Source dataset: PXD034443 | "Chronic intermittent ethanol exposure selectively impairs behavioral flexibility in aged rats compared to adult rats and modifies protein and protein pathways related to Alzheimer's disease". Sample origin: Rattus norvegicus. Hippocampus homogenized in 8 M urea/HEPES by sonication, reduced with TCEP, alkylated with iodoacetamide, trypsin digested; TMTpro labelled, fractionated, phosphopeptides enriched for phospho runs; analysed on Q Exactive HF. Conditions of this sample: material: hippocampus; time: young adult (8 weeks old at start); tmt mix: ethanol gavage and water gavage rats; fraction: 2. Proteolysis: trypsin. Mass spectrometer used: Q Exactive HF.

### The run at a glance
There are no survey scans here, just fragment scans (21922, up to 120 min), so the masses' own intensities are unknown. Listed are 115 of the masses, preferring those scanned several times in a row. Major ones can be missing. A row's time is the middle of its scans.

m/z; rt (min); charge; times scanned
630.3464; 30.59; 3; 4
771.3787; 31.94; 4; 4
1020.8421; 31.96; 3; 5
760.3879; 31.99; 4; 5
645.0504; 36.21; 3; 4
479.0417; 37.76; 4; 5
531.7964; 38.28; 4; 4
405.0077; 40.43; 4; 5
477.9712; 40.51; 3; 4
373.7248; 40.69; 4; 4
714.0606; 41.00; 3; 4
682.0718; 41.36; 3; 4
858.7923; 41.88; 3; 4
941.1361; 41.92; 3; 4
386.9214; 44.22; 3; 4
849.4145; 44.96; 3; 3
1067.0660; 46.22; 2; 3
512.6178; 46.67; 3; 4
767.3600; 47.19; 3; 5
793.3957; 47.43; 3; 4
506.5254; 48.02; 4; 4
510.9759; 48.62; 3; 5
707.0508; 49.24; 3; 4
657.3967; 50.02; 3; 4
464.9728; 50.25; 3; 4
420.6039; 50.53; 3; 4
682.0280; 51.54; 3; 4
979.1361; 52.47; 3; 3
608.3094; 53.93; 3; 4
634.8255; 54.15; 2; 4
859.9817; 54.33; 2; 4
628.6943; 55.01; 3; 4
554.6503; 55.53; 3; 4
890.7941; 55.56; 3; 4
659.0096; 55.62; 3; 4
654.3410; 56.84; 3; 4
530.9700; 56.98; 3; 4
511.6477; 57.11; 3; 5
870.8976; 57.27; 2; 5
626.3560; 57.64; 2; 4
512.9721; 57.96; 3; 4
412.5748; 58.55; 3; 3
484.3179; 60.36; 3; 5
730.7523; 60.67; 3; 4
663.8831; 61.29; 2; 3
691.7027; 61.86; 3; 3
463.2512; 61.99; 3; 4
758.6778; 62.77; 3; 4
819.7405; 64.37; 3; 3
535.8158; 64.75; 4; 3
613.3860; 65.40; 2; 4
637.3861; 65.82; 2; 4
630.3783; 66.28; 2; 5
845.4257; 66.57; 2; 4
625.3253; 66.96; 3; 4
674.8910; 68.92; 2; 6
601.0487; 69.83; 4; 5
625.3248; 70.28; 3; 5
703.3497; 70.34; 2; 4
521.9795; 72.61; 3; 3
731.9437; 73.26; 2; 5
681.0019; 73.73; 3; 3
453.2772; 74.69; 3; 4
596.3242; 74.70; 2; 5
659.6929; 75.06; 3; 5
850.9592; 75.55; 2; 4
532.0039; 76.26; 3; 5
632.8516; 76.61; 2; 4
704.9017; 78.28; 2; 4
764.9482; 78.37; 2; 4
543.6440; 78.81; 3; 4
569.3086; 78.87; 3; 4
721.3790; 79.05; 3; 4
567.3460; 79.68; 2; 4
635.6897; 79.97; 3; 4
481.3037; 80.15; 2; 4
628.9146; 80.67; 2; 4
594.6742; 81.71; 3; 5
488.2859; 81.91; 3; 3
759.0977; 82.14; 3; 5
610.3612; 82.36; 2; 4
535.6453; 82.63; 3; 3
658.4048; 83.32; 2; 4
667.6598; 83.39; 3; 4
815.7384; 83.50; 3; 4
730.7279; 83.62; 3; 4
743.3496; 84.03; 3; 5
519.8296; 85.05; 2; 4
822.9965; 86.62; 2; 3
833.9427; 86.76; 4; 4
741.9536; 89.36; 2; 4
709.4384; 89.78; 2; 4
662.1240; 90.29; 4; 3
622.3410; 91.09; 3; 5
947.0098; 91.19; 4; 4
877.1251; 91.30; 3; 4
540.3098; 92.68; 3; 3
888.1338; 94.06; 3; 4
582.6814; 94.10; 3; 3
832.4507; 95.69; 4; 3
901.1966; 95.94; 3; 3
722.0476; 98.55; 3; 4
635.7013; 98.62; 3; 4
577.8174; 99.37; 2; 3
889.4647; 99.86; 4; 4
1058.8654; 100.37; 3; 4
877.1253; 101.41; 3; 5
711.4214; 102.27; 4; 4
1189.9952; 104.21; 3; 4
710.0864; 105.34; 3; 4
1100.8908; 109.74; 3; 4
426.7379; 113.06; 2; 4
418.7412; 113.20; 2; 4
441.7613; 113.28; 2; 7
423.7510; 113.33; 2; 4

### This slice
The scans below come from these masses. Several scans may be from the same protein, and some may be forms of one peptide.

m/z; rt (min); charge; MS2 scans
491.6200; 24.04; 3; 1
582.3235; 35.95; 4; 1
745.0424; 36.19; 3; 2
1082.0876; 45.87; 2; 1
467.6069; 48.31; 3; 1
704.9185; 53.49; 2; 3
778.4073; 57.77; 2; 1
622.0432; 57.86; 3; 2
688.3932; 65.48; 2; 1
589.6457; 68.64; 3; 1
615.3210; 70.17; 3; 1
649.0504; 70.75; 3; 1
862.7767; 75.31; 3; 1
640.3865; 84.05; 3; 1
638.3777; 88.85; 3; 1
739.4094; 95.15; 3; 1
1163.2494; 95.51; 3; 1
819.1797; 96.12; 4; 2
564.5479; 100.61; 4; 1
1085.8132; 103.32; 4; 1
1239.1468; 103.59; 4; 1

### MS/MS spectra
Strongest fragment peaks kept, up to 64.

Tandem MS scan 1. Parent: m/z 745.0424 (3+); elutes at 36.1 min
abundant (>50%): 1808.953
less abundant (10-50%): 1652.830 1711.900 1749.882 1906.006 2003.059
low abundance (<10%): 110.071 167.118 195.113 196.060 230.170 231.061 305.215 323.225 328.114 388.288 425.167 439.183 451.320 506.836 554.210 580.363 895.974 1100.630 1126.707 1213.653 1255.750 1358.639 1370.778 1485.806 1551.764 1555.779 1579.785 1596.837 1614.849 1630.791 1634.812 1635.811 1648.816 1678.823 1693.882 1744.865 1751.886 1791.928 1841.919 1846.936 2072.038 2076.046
What each peak is:
451.320	y1
580.363	y2
506.836	y3++
1126.707	y4
1255.750	y5
1370.778	y6
1485.806	y7
1614.849	y8
1711.900	y9
1808.953	y10
1906.006	y11
2003.059	y12
231.061	b2
328.114	b3
425.167	b4
1596.837	y8-H2O
1693.882	y9-H2O
1791.928	y10-NH3
895.974	y10-H2O++
167.118	int. PP-CO
195.113	int. PP
439.183	int. PPED
554.210	int. PPEDD
305.215	tag ion
Peptide candidates:
  DDPPPPEDDENK[TMTpro]EK[TMTpro] - confident
From: S-phase kinase-associated protein 1 (Skp1, Q6PEC4)

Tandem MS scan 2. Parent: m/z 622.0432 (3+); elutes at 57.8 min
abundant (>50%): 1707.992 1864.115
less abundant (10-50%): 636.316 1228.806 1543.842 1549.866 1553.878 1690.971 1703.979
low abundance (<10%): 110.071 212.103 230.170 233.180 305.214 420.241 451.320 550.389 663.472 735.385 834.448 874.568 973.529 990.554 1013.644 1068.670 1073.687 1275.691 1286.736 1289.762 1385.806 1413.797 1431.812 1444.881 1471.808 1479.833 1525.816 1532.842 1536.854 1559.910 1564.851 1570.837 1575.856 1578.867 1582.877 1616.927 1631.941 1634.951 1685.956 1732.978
What each peak is:
451.320	y1
550.389	y2
663.472	y3
874.568	y5
1228.806	y8
1444.881	y10
420.241	b1
636.316	b3
735.385	b4
834.448	b5
990.554	b6
1413.797	b10
1013.644	y6-NH3
973.529	b6-NH3
1385.806	a10
1864.115	parent
305.214	tag ion
Peptide candidates:
  [TMTpro]-DTDVVRPNIVK[TMTpro] - confident
From: Small ribosomal subunit protein bS6m (Mrps6, F1M6D0)

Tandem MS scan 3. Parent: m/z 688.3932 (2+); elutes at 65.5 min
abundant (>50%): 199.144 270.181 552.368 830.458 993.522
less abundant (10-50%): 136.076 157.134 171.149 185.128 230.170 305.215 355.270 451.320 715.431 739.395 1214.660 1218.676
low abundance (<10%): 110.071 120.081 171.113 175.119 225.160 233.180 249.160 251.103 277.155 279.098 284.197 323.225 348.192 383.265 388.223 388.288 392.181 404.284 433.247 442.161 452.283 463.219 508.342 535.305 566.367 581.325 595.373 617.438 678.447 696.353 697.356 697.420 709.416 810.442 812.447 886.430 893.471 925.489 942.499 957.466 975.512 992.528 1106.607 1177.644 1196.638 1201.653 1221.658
What each peak is:
451.320	y1
552.368	y2
715.431	y3
830.458	y4
993.522	y5
1106.607	y6
1177.644	y7
199.144	b2
270.181	b3
383.265	b4
697.420	y3-H2O
812.447	y4-H2O
975.512	y5-H2O
171.149	a2
355.270	a4
157.134	int. AI-CO
171.113	int. VA
185.128	int. AI
249.160	int. IY-CO
251.103	int. YD-CO
277.155	int. IY
279.098	int. YD
284.197	int. VAI
348.192	int. AIY
392.181	int. IYD
442.161	int. YDY
463.219	int. AIYD
136.076	imm. Y
305.215	tag ion
Peptide candidates:
  VVAIYDYTK[TMTpro] - confident
From: Abl interactor 1 (Abi1, Q9QZM5)

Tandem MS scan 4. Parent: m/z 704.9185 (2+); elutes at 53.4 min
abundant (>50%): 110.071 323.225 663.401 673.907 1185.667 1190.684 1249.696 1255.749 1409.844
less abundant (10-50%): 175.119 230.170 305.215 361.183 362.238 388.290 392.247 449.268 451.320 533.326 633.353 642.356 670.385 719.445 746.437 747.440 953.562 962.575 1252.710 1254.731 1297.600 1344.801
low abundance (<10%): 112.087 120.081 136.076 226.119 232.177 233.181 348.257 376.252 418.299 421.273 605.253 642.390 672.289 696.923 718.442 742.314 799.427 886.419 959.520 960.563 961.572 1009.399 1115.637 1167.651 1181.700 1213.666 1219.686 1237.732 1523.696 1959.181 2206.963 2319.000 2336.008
What each peak is:
451.320	y1
663.401	y3
960.563	y6
362.238	b1
449.268	b2
633.353	b4
746.437	b5
421.273	a2
718.442	a5
305.215	tag ion
Peptide candidates:
  [TMTpro]-GSPSLPDK[TMTpro] - probable
From: Dedicator of cyto-kinesis 3 (Dock3, F1M4N6)

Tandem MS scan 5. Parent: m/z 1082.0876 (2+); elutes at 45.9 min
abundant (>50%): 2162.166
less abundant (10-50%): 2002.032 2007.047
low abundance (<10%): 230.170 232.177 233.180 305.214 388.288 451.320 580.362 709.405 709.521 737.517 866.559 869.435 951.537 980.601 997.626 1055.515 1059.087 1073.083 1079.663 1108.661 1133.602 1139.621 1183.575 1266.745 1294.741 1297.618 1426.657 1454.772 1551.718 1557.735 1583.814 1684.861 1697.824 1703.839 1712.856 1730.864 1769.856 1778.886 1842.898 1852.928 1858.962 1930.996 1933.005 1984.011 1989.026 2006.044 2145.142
What each peak is:
451.320	y1
580.362	y2
709.405	y3
869.435	y4
1055.515	y5
1183.575	y6
1297.618	y7
1426.657	y8
737.517	b1
866.559	b2
980.601	b3
1108.661	b4
1294.741	b5
1454.772	b6
1583.814	b7
1712.856	b8
709.521	a1
1266.745	a5
1684.861	a8
1073.083	parent-H2O++
305.214	tag ion
Peptide candidates:
  [TMTpro]-K[TMTpro]ENQWC[Carbamidomethyl]EEK[TMTpro] - confident
From: S-phase kinase-associated protein 1 (Skp1, Q6PEC4)

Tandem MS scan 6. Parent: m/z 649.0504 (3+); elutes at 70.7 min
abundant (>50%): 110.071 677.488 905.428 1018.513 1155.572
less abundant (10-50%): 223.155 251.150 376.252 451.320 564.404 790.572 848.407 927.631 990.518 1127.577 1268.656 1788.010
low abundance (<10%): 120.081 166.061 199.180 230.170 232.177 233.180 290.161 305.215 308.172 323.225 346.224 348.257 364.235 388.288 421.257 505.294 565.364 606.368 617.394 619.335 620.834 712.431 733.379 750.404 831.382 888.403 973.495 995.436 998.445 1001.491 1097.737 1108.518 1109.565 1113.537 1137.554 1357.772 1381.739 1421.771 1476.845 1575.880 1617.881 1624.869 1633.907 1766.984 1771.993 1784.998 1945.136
What each peak is:
451.320	y1
564.404	y2
677.488	y3
790.572	y4
927.631	y5
1097.737	y7
376.252	b1
505.294	b2
619.335	b3
733.379	b4
848.407	b5
905.428	b6
1018.513	b7
1155.572	b8
1268.656	b9
1381.739	b10
831.382	b5-NH3
888.403	b6-NH3
1001.491	b7-NH3
1137.554	b8-H2O
348.257	a1
990.518	a7
1127.577	a8
1945.136	parent
223.155	int. IH-CO
251.150	int. IH
308.172	int. GIH
364.235	int. IHI
421.257	int. GIHI
110.071	imm. H
305.215	tag ion
Peptide candidates:
  [TMTpro]-AENNDGIHIILK[TMTpro] - confident
From: Upstream-binding protein 1 (Ubp1, A0A8I6GFC7)

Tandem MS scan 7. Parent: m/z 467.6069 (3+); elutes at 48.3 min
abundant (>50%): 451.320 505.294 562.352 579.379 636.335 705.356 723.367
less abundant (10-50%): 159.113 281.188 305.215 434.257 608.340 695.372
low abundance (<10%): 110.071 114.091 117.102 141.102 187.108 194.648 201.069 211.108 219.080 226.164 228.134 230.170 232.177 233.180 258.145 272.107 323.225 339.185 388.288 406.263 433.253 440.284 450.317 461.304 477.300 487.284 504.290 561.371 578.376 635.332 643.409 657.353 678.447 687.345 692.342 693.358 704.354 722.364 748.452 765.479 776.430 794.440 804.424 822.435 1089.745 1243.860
What each peak is:
451.320	y1
226.164	y1++
579.379	y2
678.447	y3
765.479	y4
434.257	b1
505.294	b2
636.335	b3
723.367	b4
822.435	b5
561.371	y2-H2O
562.352	y2-NH3
748.452	y4-NH3
487.284	b2-H2O
705.356	b4-H2O
804.424	b5-H2O
406.263	a1
477.300	a2
608.340	a3
695.372	a4
794.440	a5
159.113	int. SV-CO
187.108	int. SV
201.069	int. MS-H2O
219.080	int. MS
228.134	int. VQ
305.215	tag ion
Peptide candidates:
  [TMTpro]-EAMSVQK[TMTpro] - confident
From: Malic enzyme (Me3, A0A0G2K4C6)

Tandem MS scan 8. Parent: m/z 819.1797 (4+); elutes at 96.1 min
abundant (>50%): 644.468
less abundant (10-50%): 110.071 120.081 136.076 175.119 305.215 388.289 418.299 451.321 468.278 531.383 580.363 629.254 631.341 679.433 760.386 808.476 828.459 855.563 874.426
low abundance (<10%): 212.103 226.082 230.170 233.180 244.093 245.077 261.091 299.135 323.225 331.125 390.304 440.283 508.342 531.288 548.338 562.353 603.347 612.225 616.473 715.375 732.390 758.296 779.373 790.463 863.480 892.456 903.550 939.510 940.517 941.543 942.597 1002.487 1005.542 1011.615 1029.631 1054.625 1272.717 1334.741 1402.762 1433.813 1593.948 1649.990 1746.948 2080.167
What each peak is:
175.119	y1
531.288	y4
779.373	y6
892.456	y7
1005.542	y8
468.278	b1
631.341	b2
760.386	b3
874.426	b4
1002.487	b5
715.375	y6-CH4SO
828.459	y7-CH4SO
941.543	y8-CH4SO
1054.625	y9-CH4SO
1649.990	y11-CH4SO
2080.167	y15-CH4SO
440.283	a1
603.347	a2
732.390	a3
331.125	int. QSD
136.076	imm. Y
305.215	tag ion
Peptide candidates:
  [TMTpro]-YYENQQSDLDK[TMTpro]YIILM[Oxidation]TLQDR - confident
From: Malic enzyme (Me3, A0A0G2K4C6)
Probable co-eluting peptide: [TMTpro]-ILLPNSSQDELMEVEK[TMTpro], charge 3, m/z 818.45; its peaks: y1 451.321, b2 531.383, y2 580.363, b3 644.468, y3 679.433, y4 808.476, b5 855.563, y5 939.510, b6 942.597, b7 1029.631, b9 1272.717

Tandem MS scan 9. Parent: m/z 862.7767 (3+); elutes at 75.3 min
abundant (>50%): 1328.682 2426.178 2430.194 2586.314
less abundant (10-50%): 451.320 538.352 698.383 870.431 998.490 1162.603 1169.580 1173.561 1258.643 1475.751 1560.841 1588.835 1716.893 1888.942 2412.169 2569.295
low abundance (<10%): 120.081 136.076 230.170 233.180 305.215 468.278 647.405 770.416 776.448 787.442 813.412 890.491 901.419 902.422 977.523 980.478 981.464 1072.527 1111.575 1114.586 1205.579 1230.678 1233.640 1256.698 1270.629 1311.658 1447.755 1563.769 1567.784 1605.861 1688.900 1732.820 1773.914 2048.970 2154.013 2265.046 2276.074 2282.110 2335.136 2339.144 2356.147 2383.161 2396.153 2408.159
What each peak is:
451.320	y1
538.352	y2
698.383	y3
813.412	y4
870.431	y5
998.490	y6
1111.575	y7
1258.643	y8
468.278	b1
787.442	b3
1114.586	b6
1328.682	b8
1475.751	b9
1588.835	b10
1716.893	b11
1773.914	b12
1888.942	b13
2048.970	b14
980.478	y6-H2O
981.464	y6-NH3
770.416	b3-NH3
1311.658	b8-NH3
1447.755	a9
1560.841	a10
1688.900	a11
2586.314	parent
120.081	imm. F
136.076	imm. Y
305.215	tag ion
Peptide candidates:
  [TMTpro]-YYRPTEVDFLQGDC[Carbamidomethyl]SK[TMTpro] - confident
From: GDP-mannose 4,6 dehydratase (Gmds, F7FFK9)

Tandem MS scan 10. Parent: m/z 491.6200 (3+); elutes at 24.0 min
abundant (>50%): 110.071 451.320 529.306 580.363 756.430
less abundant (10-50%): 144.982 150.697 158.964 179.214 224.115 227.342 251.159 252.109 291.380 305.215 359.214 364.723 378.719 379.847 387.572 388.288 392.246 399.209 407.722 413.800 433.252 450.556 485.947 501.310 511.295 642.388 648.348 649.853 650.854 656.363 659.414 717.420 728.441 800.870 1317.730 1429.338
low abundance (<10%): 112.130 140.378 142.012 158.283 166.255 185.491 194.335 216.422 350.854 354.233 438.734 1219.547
What each peak is:
451.320	y1
580.363	y2
717.420	y3
359.214	y3++
392.246	b1
529.306	b2
642.388	b3
756.430	b4
378.719	b4++
407.722	y4-NH3++
511.295	b2-H2O
438.734	b5-NH3++
501.310	a2
728.441	a4
485.947	parent-NH3+++
224.115	int. NH-CO
252.109	int. NH
110.071	imm. H
305.215	tag ion
Peptide candidates:
  [TMTpro]-SHLNHEK[TMTpro] - confident
From: Malic enzyme (Me3, A0A0G2K4C6)

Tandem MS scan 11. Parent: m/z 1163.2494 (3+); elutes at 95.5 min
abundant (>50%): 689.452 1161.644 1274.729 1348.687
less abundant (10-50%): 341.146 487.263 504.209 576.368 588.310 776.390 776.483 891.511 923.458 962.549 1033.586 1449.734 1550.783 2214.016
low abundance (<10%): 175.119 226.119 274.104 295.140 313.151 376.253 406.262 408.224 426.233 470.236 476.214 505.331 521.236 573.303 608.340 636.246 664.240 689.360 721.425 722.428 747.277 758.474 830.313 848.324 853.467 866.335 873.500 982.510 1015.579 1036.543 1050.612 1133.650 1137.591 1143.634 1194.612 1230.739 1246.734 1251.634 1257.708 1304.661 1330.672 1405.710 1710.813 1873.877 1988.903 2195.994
What each peak is:
175.119	y1
487.263	y5
588.310	y6
689.360	y7
776.390	y8
923.458	y9
1036.543	y10
1137.591	y11
1194.612	y12
1251.634	y13
1348.687	y14
1449.734	y15
1550.783	y16
1710.813	y17
1873.877	y18
1988.903	y19
2214.016	y21
406.262	b1
505.331	b2
576.368	b3
689.452	b4
776.483	b5
891.511	b6
962.549	b7
1033.586	b8
1161.644	b9
1274.729	b10
470.236	y5-NH3
1330.672	y14-H2O
2195.994	y21-H2O
758.474	b5-H2O
873.500	b6-H2O
1015.579	b8-H2O
1143.634	b9-H2O
1257.708	b10-NH3
1133.650	a9
1246.734	a10
226.119	int. PQ
274.104	int. SDA
313.151	int. TPGG
341.146	int. PQD
426.233	int. PGGTL
504.209	int. PQDY
573.303	int. PGGTLF
664.240	int. PQDYC[Carbamidomethyl]
Peptide candidates:
  [TMTpro]-TVAISDAAQLPQDYC[Carbamidomethyl]TTPGGTLFSTTPGGTR - confident
From: Eukaryotic translation initiation factor 4E binding protein 2 (Eif4ebp2, A0A8I6A0I3)

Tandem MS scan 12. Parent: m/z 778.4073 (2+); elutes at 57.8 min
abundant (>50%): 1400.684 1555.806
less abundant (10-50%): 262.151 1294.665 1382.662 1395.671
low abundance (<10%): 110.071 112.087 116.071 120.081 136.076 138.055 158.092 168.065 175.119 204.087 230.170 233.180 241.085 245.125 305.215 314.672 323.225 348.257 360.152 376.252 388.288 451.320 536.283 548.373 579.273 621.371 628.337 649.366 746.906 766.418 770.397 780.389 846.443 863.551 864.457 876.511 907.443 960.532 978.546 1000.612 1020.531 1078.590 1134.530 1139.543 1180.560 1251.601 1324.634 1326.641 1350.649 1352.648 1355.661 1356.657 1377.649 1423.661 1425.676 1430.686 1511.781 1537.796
What each peak is:
175.119	y1
262.151	y2
579.273	y5
907.443	y8
1020.531	y9
1180.560	y10
376.252	b1
536.283	b2
649.366	b3
864.457	b5
1078.590	b7
1294.665	b9
158.092	y1-NH3
245.125	y2-NH3
360.152	y3-NH3
846.443	b5-H2O
348.257	a1
621.371	a3
1555.806	parent
112.087	imm. R-NH3
305.215	tag ion
Peptide candidates:
  [TMTpro]-AC[Carbamidomethyl]LQSLTTDSR - confident
From: Zinc finger E-box binding homeobox 2 (Zeb2, A0A8I6GES1)

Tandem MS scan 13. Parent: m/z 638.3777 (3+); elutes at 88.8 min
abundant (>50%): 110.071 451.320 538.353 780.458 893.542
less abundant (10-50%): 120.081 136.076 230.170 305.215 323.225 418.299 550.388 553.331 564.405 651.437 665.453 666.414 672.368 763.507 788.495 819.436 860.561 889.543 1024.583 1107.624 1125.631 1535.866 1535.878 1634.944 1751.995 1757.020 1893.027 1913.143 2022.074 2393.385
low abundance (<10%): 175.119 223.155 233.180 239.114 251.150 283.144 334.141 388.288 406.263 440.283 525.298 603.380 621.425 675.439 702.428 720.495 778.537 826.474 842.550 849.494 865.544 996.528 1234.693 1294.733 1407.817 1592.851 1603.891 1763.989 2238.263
What each peak is:
451.320	y1
538.353	y2
651.437	y3
788.495	y4
889.543	y5
406.263	b1
553.331	b2
666.414	b3
780.458	b4
893.542	b5
1024.583	b6
1125.631	b7
1107.624	b7-H2O
865.544	a5
223.155	int. HI-CO
239.114	int. TH
251.150	int. HI
110.071	imm. H
120.081	imm. F
305.215	tag ion
Peptide candidates:
  [TMTpro]-TFINLMTHISK[TMTpro] - confident
From: V-type proton ATPase subunit H (Atp6v1h, A0A8I6ACJ2)

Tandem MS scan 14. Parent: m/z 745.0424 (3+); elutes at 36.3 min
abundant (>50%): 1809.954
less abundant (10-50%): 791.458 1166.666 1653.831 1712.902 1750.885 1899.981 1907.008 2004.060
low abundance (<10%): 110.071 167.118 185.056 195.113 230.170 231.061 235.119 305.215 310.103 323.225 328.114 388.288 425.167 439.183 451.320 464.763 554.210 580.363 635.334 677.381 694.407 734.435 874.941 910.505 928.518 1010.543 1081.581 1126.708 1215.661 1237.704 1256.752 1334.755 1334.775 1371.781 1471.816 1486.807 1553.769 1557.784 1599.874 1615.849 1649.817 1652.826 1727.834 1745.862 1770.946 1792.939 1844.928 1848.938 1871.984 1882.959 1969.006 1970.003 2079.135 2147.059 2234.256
Same precursor as scan 1 and at about the same time. Recurring here: scan 1's b2, b3, b4, y1, y2 and y4.
What each peak is:
451.320	y1
580.363	y2
1126.708	y4
231.061	b2
328.114	b3
425.167	b4
677.381	y6-NH3++
310.103	b3-H2O
305.215	tag ion
Peptide candidates:
  DDPPPPEDDENK[TMTpro]EK[TMTpro] - probable
From: S-phase kinase-associated protein 1 (Skp1, Q6PEC4)

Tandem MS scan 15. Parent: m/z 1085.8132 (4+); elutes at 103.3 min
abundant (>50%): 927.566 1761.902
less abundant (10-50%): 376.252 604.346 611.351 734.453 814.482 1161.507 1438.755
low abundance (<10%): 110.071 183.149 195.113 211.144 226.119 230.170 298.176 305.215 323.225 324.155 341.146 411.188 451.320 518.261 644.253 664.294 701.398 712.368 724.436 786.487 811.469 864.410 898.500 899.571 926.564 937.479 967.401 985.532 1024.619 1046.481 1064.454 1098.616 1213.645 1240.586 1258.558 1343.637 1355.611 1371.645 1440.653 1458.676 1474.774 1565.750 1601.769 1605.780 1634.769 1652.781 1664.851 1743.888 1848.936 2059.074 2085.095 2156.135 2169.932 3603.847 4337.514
What each peak is:
451.320	y1
611.351	y2
724.436	y3
811.469	y4
898.500	y5
985.532	y6
1098.616	y7
1213.645	y8
1438.755	y10
1664.851	y12
1761.902	y13
1848.936	y14
2059.074	y16
376.252	b1
604.346	b3
701.398	b4
814.482	b5
927.566	b6
1024.619	b7
1743.888	y13-H2O
1601.769	y27-NH3++
786.487	a5
899.571	a6
183.149	int. PL-CO
195.113	int. PP
211.144	int. PL
226.119	int. PQ
298.176	int. PIS
324.155	int. PPE
341.146	int. PQD
411.188	int. SPPE
518.261	int. PPPPE
644.253	int. PQSSED
664.294	int. PPEPQD
305.215	tag ion
Peptide candidates:
  [TMTpro]-APMPLLPPPPPPEPQSSEDPISPPEPQDLSSSIC[Carbamidomethyl]K[TMTpro] - confident
From: Methyl-CpG-binding protein 2 (Mecp2, Q00566)

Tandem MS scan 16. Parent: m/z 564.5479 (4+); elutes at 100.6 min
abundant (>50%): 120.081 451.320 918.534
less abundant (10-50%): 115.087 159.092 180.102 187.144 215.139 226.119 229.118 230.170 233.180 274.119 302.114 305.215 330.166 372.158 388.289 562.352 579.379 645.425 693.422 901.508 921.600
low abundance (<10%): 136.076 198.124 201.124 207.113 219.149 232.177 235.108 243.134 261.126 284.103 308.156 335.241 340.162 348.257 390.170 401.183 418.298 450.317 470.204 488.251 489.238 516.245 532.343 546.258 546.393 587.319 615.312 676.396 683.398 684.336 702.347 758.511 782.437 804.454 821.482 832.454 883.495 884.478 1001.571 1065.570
What each peak is:
451.320	y1
579.379	y2
693.422	y3
821.482	y4
918.534	y5
1065.570	y6
215.139	b2
330.166	b3
516.245	b4
615.312	b5
702.347	b6
562.352	y2-NH3
676.396	y3-NH3
804.454	y4-NH3
901.508	y5-NH3
1001.571	y6-CH4SO
684.336	b6-H2O
187.144	a2
488.251	a4
587.319	a5
198.124	int. PQ-CO
201.124	int. ID-CO
207.113	int. SF-CO
226.119	int. PQ
229.118	int. ID
235.108	int. SF
243.134	int. EI
261.126	int. IM[Oxidation]
274.119	int. DW-CO
302.114	int. DW
340.162	int. PQN
372.158	int. EIM[Oxidation]-H2O
390.170	int. EIM[Oxidation]
401.183	int. DWV
489.238	int. VEIM[Oxidation]
120.081	imm. F
159.092	imm. W
305.215	tag ion
Peptide candidates:
  TIDWVSFVEIM[Oxidation]PQNQK[TMTpro] - confident
From: ATP synthase peripheral stalk subunit d, mitochondrial (Atp5pd, P31399)

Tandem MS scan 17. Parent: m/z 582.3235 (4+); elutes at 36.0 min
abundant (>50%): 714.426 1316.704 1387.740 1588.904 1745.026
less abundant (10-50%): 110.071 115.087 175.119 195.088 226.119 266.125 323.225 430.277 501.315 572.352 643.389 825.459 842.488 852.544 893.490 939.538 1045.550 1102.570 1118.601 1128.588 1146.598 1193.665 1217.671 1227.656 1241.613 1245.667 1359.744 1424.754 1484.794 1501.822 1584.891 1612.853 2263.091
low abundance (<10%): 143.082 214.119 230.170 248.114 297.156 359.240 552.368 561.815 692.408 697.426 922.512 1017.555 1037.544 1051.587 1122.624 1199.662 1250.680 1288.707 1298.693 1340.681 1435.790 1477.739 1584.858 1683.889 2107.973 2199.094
What each peak is:
175.119	y1
359.240	y3
430.277	y4
501.315	y5
572.352	y6
643.389	y7
714.426	y8
842.488	y9
939.538	y10
1045.550	b8
1146.598	b9
1245.667	b10
1316.704	b11
1387.740	b12
1484.794	b13
1612.853	b14
1683.889	b15
825.459	y9-NH3
922.512	y10-NH3
1584.858	y17-H2O
1128.588	b9-H2O
1227.656	b10-H2O
1298.693	b11-H2O
1017.555	a8
1118.601	a9
1217.671	a10
1288.707	a11
1359.744	a12
115.087	int. AA-CO
143.082	int. AA
214.119	int. AAA
226.119	int. PQ
297.156	int. APQ
110.071	imm. H
Peptide candidates:
  [TMTpro]-HGAPGPSHTVAAPQAAAAAALR - confident
From: Nucleoporin 214 (Nup214, D4ACK1)

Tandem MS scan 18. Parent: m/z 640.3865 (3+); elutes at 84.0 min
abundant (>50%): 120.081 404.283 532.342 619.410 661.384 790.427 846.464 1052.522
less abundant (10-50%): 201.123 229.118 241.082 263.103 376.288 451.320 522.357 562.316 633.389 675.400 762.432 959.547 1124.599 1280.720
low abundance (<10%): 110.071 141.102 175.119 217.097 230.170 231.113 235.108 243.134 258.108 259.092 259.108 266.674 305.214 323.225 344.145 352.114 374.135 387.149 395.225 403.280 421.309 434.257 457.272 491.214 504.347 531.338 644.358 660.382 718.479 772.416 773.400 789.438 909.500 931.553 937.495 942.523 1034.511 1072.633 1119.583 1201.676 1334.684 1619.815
What each peak is:
451.320	y1
522.357	y2
619.410	y3
718.479	y4
434.257	b1
562.316	b2
675.400	b3
789.438	b4
846.464	b5
959.547	b6
1072.633	b7
1201.676	b8
504.347	y2-H2O
772.416	b4-NH3
942.523	b6-NH3
931.553	a6
305.214	tag ion
Peptide candidates:
  [TMTpro]-EQINGIIEVPAK[TMTpro] - confident
From: Glutamate receptor ionotropic, kainate 5 (Grik5, Q63273)

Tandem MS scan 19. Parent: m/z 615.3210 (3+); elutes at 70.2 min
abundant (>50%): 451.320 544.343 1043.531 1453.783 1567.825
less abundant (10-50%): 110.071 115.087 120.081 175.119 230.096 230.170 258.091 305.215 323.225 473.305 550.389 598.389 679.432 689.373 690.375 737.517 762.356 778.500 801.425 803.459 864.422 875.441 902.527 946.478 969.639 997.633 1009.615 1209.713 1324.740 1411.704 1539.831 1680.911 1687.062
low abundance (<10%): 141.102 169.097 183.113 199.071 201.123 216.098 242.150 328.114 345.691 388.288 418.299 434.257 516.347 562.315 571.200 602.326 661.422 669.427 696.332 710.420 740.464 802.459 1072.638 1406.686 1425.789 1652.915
What each peak is:
175.119	y1
602.326	y5
762.356	y6
875.441	y7
946.478	y8
1043.531	y9
473.305	b2
544.343	b3
801.425	b5
516.347	a3
305.215	tag ion
Peptide candidates:
  [TMTpro]-PAAPC[Carbamidomethyl]PALC[Carbamidomethyl]LQADR - confident
From: Proline-rich protein 7 (Prr7, P0C6T3)

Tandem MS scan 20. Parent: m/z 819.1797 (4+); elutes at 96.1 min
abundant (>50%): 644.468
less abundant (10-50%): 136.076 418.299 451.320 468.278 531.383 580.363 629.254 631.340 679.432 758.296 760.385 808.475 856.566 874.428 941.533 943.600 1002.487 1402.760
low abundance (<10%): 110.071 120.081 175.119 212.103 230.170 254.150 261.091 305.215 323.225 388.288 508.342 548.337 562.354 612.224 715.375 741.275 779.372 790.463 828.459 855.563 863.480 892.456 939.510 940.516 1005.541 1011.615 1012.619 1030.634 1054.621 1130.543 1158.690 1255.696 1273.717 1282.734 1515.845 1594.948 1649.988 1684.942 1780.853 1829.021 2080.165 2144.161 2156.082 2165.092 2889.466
The same precursor as scan 8 and at about the same time. Recurring here: that scan's b2, b3, b4, b5, y1, y6, y7 and y8.
What each peak is:
175.119	y1
779.372	y6
892.456	y7
1005.541	y8
1829.021	y12
2144.161	y15
468.278	b1
631.340	b2
760.385	b3
874.428	b4
1002.487	b5
1130.543	b6
2156.082	b12
715.375	y6-CH4SO
828.459	y7-CH4SO
1054.621	y9-CH4SO
1649.988	y11-CH4SO
2080.165	y15-CH4SO
136.076	imm. Y
305.215	tag ion
Peptide candidates:
  [TMTpro]-YYENQQSDLDK[TMTpro]YIILM[Oxidation]TLQDR - confident
From: Malic enzyme (Me3, A0A0G2K4C6)
Probable co-eluting peptide: [TMTpro]-ILLPNSSQDELMEVEK[TMTpro], charge 3, m/z 818.45; its peaks: y1 451.320, b2 531.383, y2 580.363, b3 644.468, y3 679.432, y4 808.475, b5 855.563, y5 939.510

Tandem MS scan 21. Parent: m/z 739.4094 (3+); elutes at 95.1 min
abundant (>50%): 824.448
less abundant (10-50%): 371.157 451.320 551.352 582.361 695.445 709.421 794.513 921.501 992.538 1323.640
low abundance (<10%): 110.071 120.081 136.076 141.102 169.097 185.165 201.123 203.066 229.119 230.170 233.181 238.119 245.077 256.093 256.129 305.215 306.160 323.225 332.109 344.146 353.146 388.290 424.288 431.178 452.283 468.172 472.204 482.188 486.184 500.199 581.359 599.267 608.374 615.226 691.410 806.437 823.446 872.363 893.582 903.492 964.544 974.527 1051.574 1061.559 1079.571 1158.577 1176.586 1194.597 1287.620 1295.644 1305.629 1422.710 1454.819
What each peak is:
451.320	y1
582.361	y2
695.445	y3
794.513	y4
893.582	y5
452.283	b1
551.352	b2
608.374	b3
709.421	b4
824.448	b5
921.501	b6
992.538	b7
1079.571	b8
1194.597	b9
1323.640	b10
1422.710	b11
691.410	b4-H2O
806.437	b5-H2O
903.492	b6-H2O
974.527	b7-H2O
1061.559	b8-H2O
1176.586	b9-H2O
1305.629	b10-H2O
424.288	a1
964.544	a7
1051.574	a8
1295.644	a10
141.102	int. PA-CO
169.097	int. PA
201.123	int. EV-CO
203.066	int. SD
229.119	int. EV
238.119	int. PAS-H2O
245.077	int. DE
256.129	int. PAS
332.109	int. SDE
344.146	int. DEV
371.157	int. GTDP
431.178	int. SDEV
500.199	int. PASDE
599.267	int. PASDEV
120.081	imm. F
305.215	tag ion
Peptide candidates:
  [TMTpro]-FVGTDPASDEVVLMK[TMTpro] - confident
From: Golgi brefeldin A resistant guanine nucleotide exchange factor 1 (Gbf1, F1M8X9)

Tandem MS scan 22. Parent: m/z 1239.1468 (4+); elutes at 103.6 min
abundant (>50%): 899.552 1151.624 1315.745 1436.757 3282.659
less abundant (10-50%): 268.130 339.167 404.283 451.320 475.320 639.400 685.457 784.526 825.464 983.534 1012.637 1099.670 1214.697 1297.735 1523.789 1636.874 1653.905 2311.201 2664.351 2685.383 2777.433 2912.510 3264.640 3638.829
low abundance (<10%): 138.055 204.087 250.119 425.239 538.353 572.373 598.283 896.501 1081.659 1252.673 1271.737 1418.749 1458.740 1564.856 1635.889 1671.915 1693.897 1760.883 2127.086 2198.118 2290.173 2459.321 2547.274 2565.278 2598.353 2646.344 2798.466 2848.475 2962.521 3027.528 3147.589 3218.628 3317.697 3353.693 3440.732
What each peak is: no assignments
Peptide candidates: unknown

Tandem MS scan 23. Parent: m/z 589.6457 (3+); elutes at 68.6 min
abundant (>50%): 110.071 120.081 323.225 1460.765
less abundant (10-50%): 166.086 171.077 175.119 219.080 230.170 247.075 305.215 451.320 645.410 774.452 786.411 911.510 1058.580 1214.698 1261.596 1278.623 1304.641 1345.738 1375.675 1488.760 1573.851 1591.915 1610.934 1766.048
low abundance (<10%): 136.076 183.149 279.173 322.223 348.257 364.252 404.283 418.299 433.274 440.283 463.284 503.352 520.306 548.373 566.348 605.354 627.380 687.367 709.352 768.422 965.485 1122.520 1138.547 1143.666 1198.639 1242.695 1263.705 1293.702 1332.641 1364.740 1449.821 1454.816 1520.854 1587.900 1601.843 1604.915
What each peak is:
166.086	y1
279.173	y2
645.410	y5
774.452	y6
911.510	y7
1058.580	y8
709.352	b4
1122.520	b7
1278.623	b8
1375.675	b9
1488.760	b10
1601.843	b11
1198.639	y10-H2O
1261.596	b8-NH3
1460.765	a10
1573.851	a11
110.071	imm. H
120.081	imm. F
305.215	tag ion
Peptide candidates:
  [TMTpro]-DMASFHERPIIF - confident
From: Malic enzyme (Me3, A0A0G2K4C6)

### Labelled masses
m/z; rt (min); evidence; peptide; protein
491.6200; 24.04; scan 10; [TMTpro]-SHLNHEK[TMTpro]; Me3
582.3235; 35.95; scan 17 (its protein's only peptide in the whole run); [TMTpro]-HGAPGPSHTVAAPQAAAAAALR; Nup214 (rests on one peptide)
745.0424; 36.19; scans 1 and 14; DDPPPPEDDENK[TMTpro]EK[TMTpro]; Skp1
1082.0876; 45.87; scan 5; [TMTpro]-K[TMTpro]ENQWC[Carbamidomethyl]EEK[TMTpro]; Skp1
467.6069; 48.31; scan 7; [TMTpro]-EAMSVQK[TMTpro]; Me3
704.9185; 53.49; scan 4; [TMTpro]-GSPSLPDK[TMTpro]; Dock3
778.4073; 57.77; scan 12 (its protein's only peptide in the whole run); [TMTpro]-AC[Carbamidomethyl]LQSLTTDSR; Zeb2 (rests on one peptide)
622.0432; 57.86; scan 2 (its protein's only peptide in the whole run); [TMTpro]-DTDVVRPNIVK[TMTpro]; Mrps6 (rests on one peptide)
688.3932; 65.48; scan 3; VVAIYDYTK[TMTpro]; Abi1
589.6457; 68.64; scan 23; [TMTpro]-DMASFHERPIIF; Me3
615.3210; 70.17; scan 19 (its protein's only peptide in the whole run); [TMTpro]-PAAPC[Carbamidomethyl]PALC[Carbamidomethyl]LQADR; Prr7 (rests on one peptide)
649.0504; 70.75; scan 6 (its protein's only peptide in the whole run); [TMTpro]-AENNDGIHIILK[TMTpro]; Ubp1 (rests on one peptide)
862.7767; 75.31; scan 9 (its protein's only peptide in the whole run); [TMTpro]-YYRPTEVDFLQGDC[Carbamidomethyl]SK[TMTpro]; Gmds (rests on one peptide)
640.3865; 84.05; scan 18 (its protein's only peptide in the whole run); [TMTpro]-EQINGIIEVPAK[TMTpro]; Grik5 (rests on one peptide)
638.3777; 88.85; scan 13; [TMTpro]-TFINLMTHISK[TMTpro]; Atp6v1h
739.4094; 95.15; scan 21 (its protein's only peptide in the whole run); [TMTpro]-FVGTDPASDEVVLMK[TMTpro]; Gbf1 (rests on one peptide)
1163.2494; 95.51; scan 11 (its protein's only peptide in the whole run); [TMTpro]-TVAISDAAQLPQDYC[Carbamidomethyl]TTPGGTLFSTTPGGTR; Eif4ebp2 (rests on one peptide)
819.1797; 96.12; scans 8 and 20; [TMTpro]-YYENQQSDLDK[TMTpro]YIILM[Oxidation]TLQDR; Me3
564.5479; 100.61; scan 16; TIDWVSFVEIM[Oxidation]PQNQK[TMTpro]; Atp5pd
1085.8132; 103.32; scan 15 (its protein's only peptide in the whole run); [TMTpro]-APMPLLPPPPPPEPQSSEDPISPPEPQDLSSSIC[Carbamidomethyl]K[TMTpro]; Mecp2 (rests on one peptide)
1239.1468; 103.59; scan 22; unknown; -

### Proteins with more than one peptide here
- Scans 1, 5 and 14: 2 peptides of S-phase kinase-associated protein 1 (Skp1, Q6PEC4). These scans cover residues 67-80 and 155-163 of its 163 residues.
- Scans 7, 8, 10, 20 and 23: 4 peptides of Malic enzyme (Me3, A0A0G2K4C6). These scans cover residues 96-116, 434-440, 482-493 and 651-657 of its 658 residues.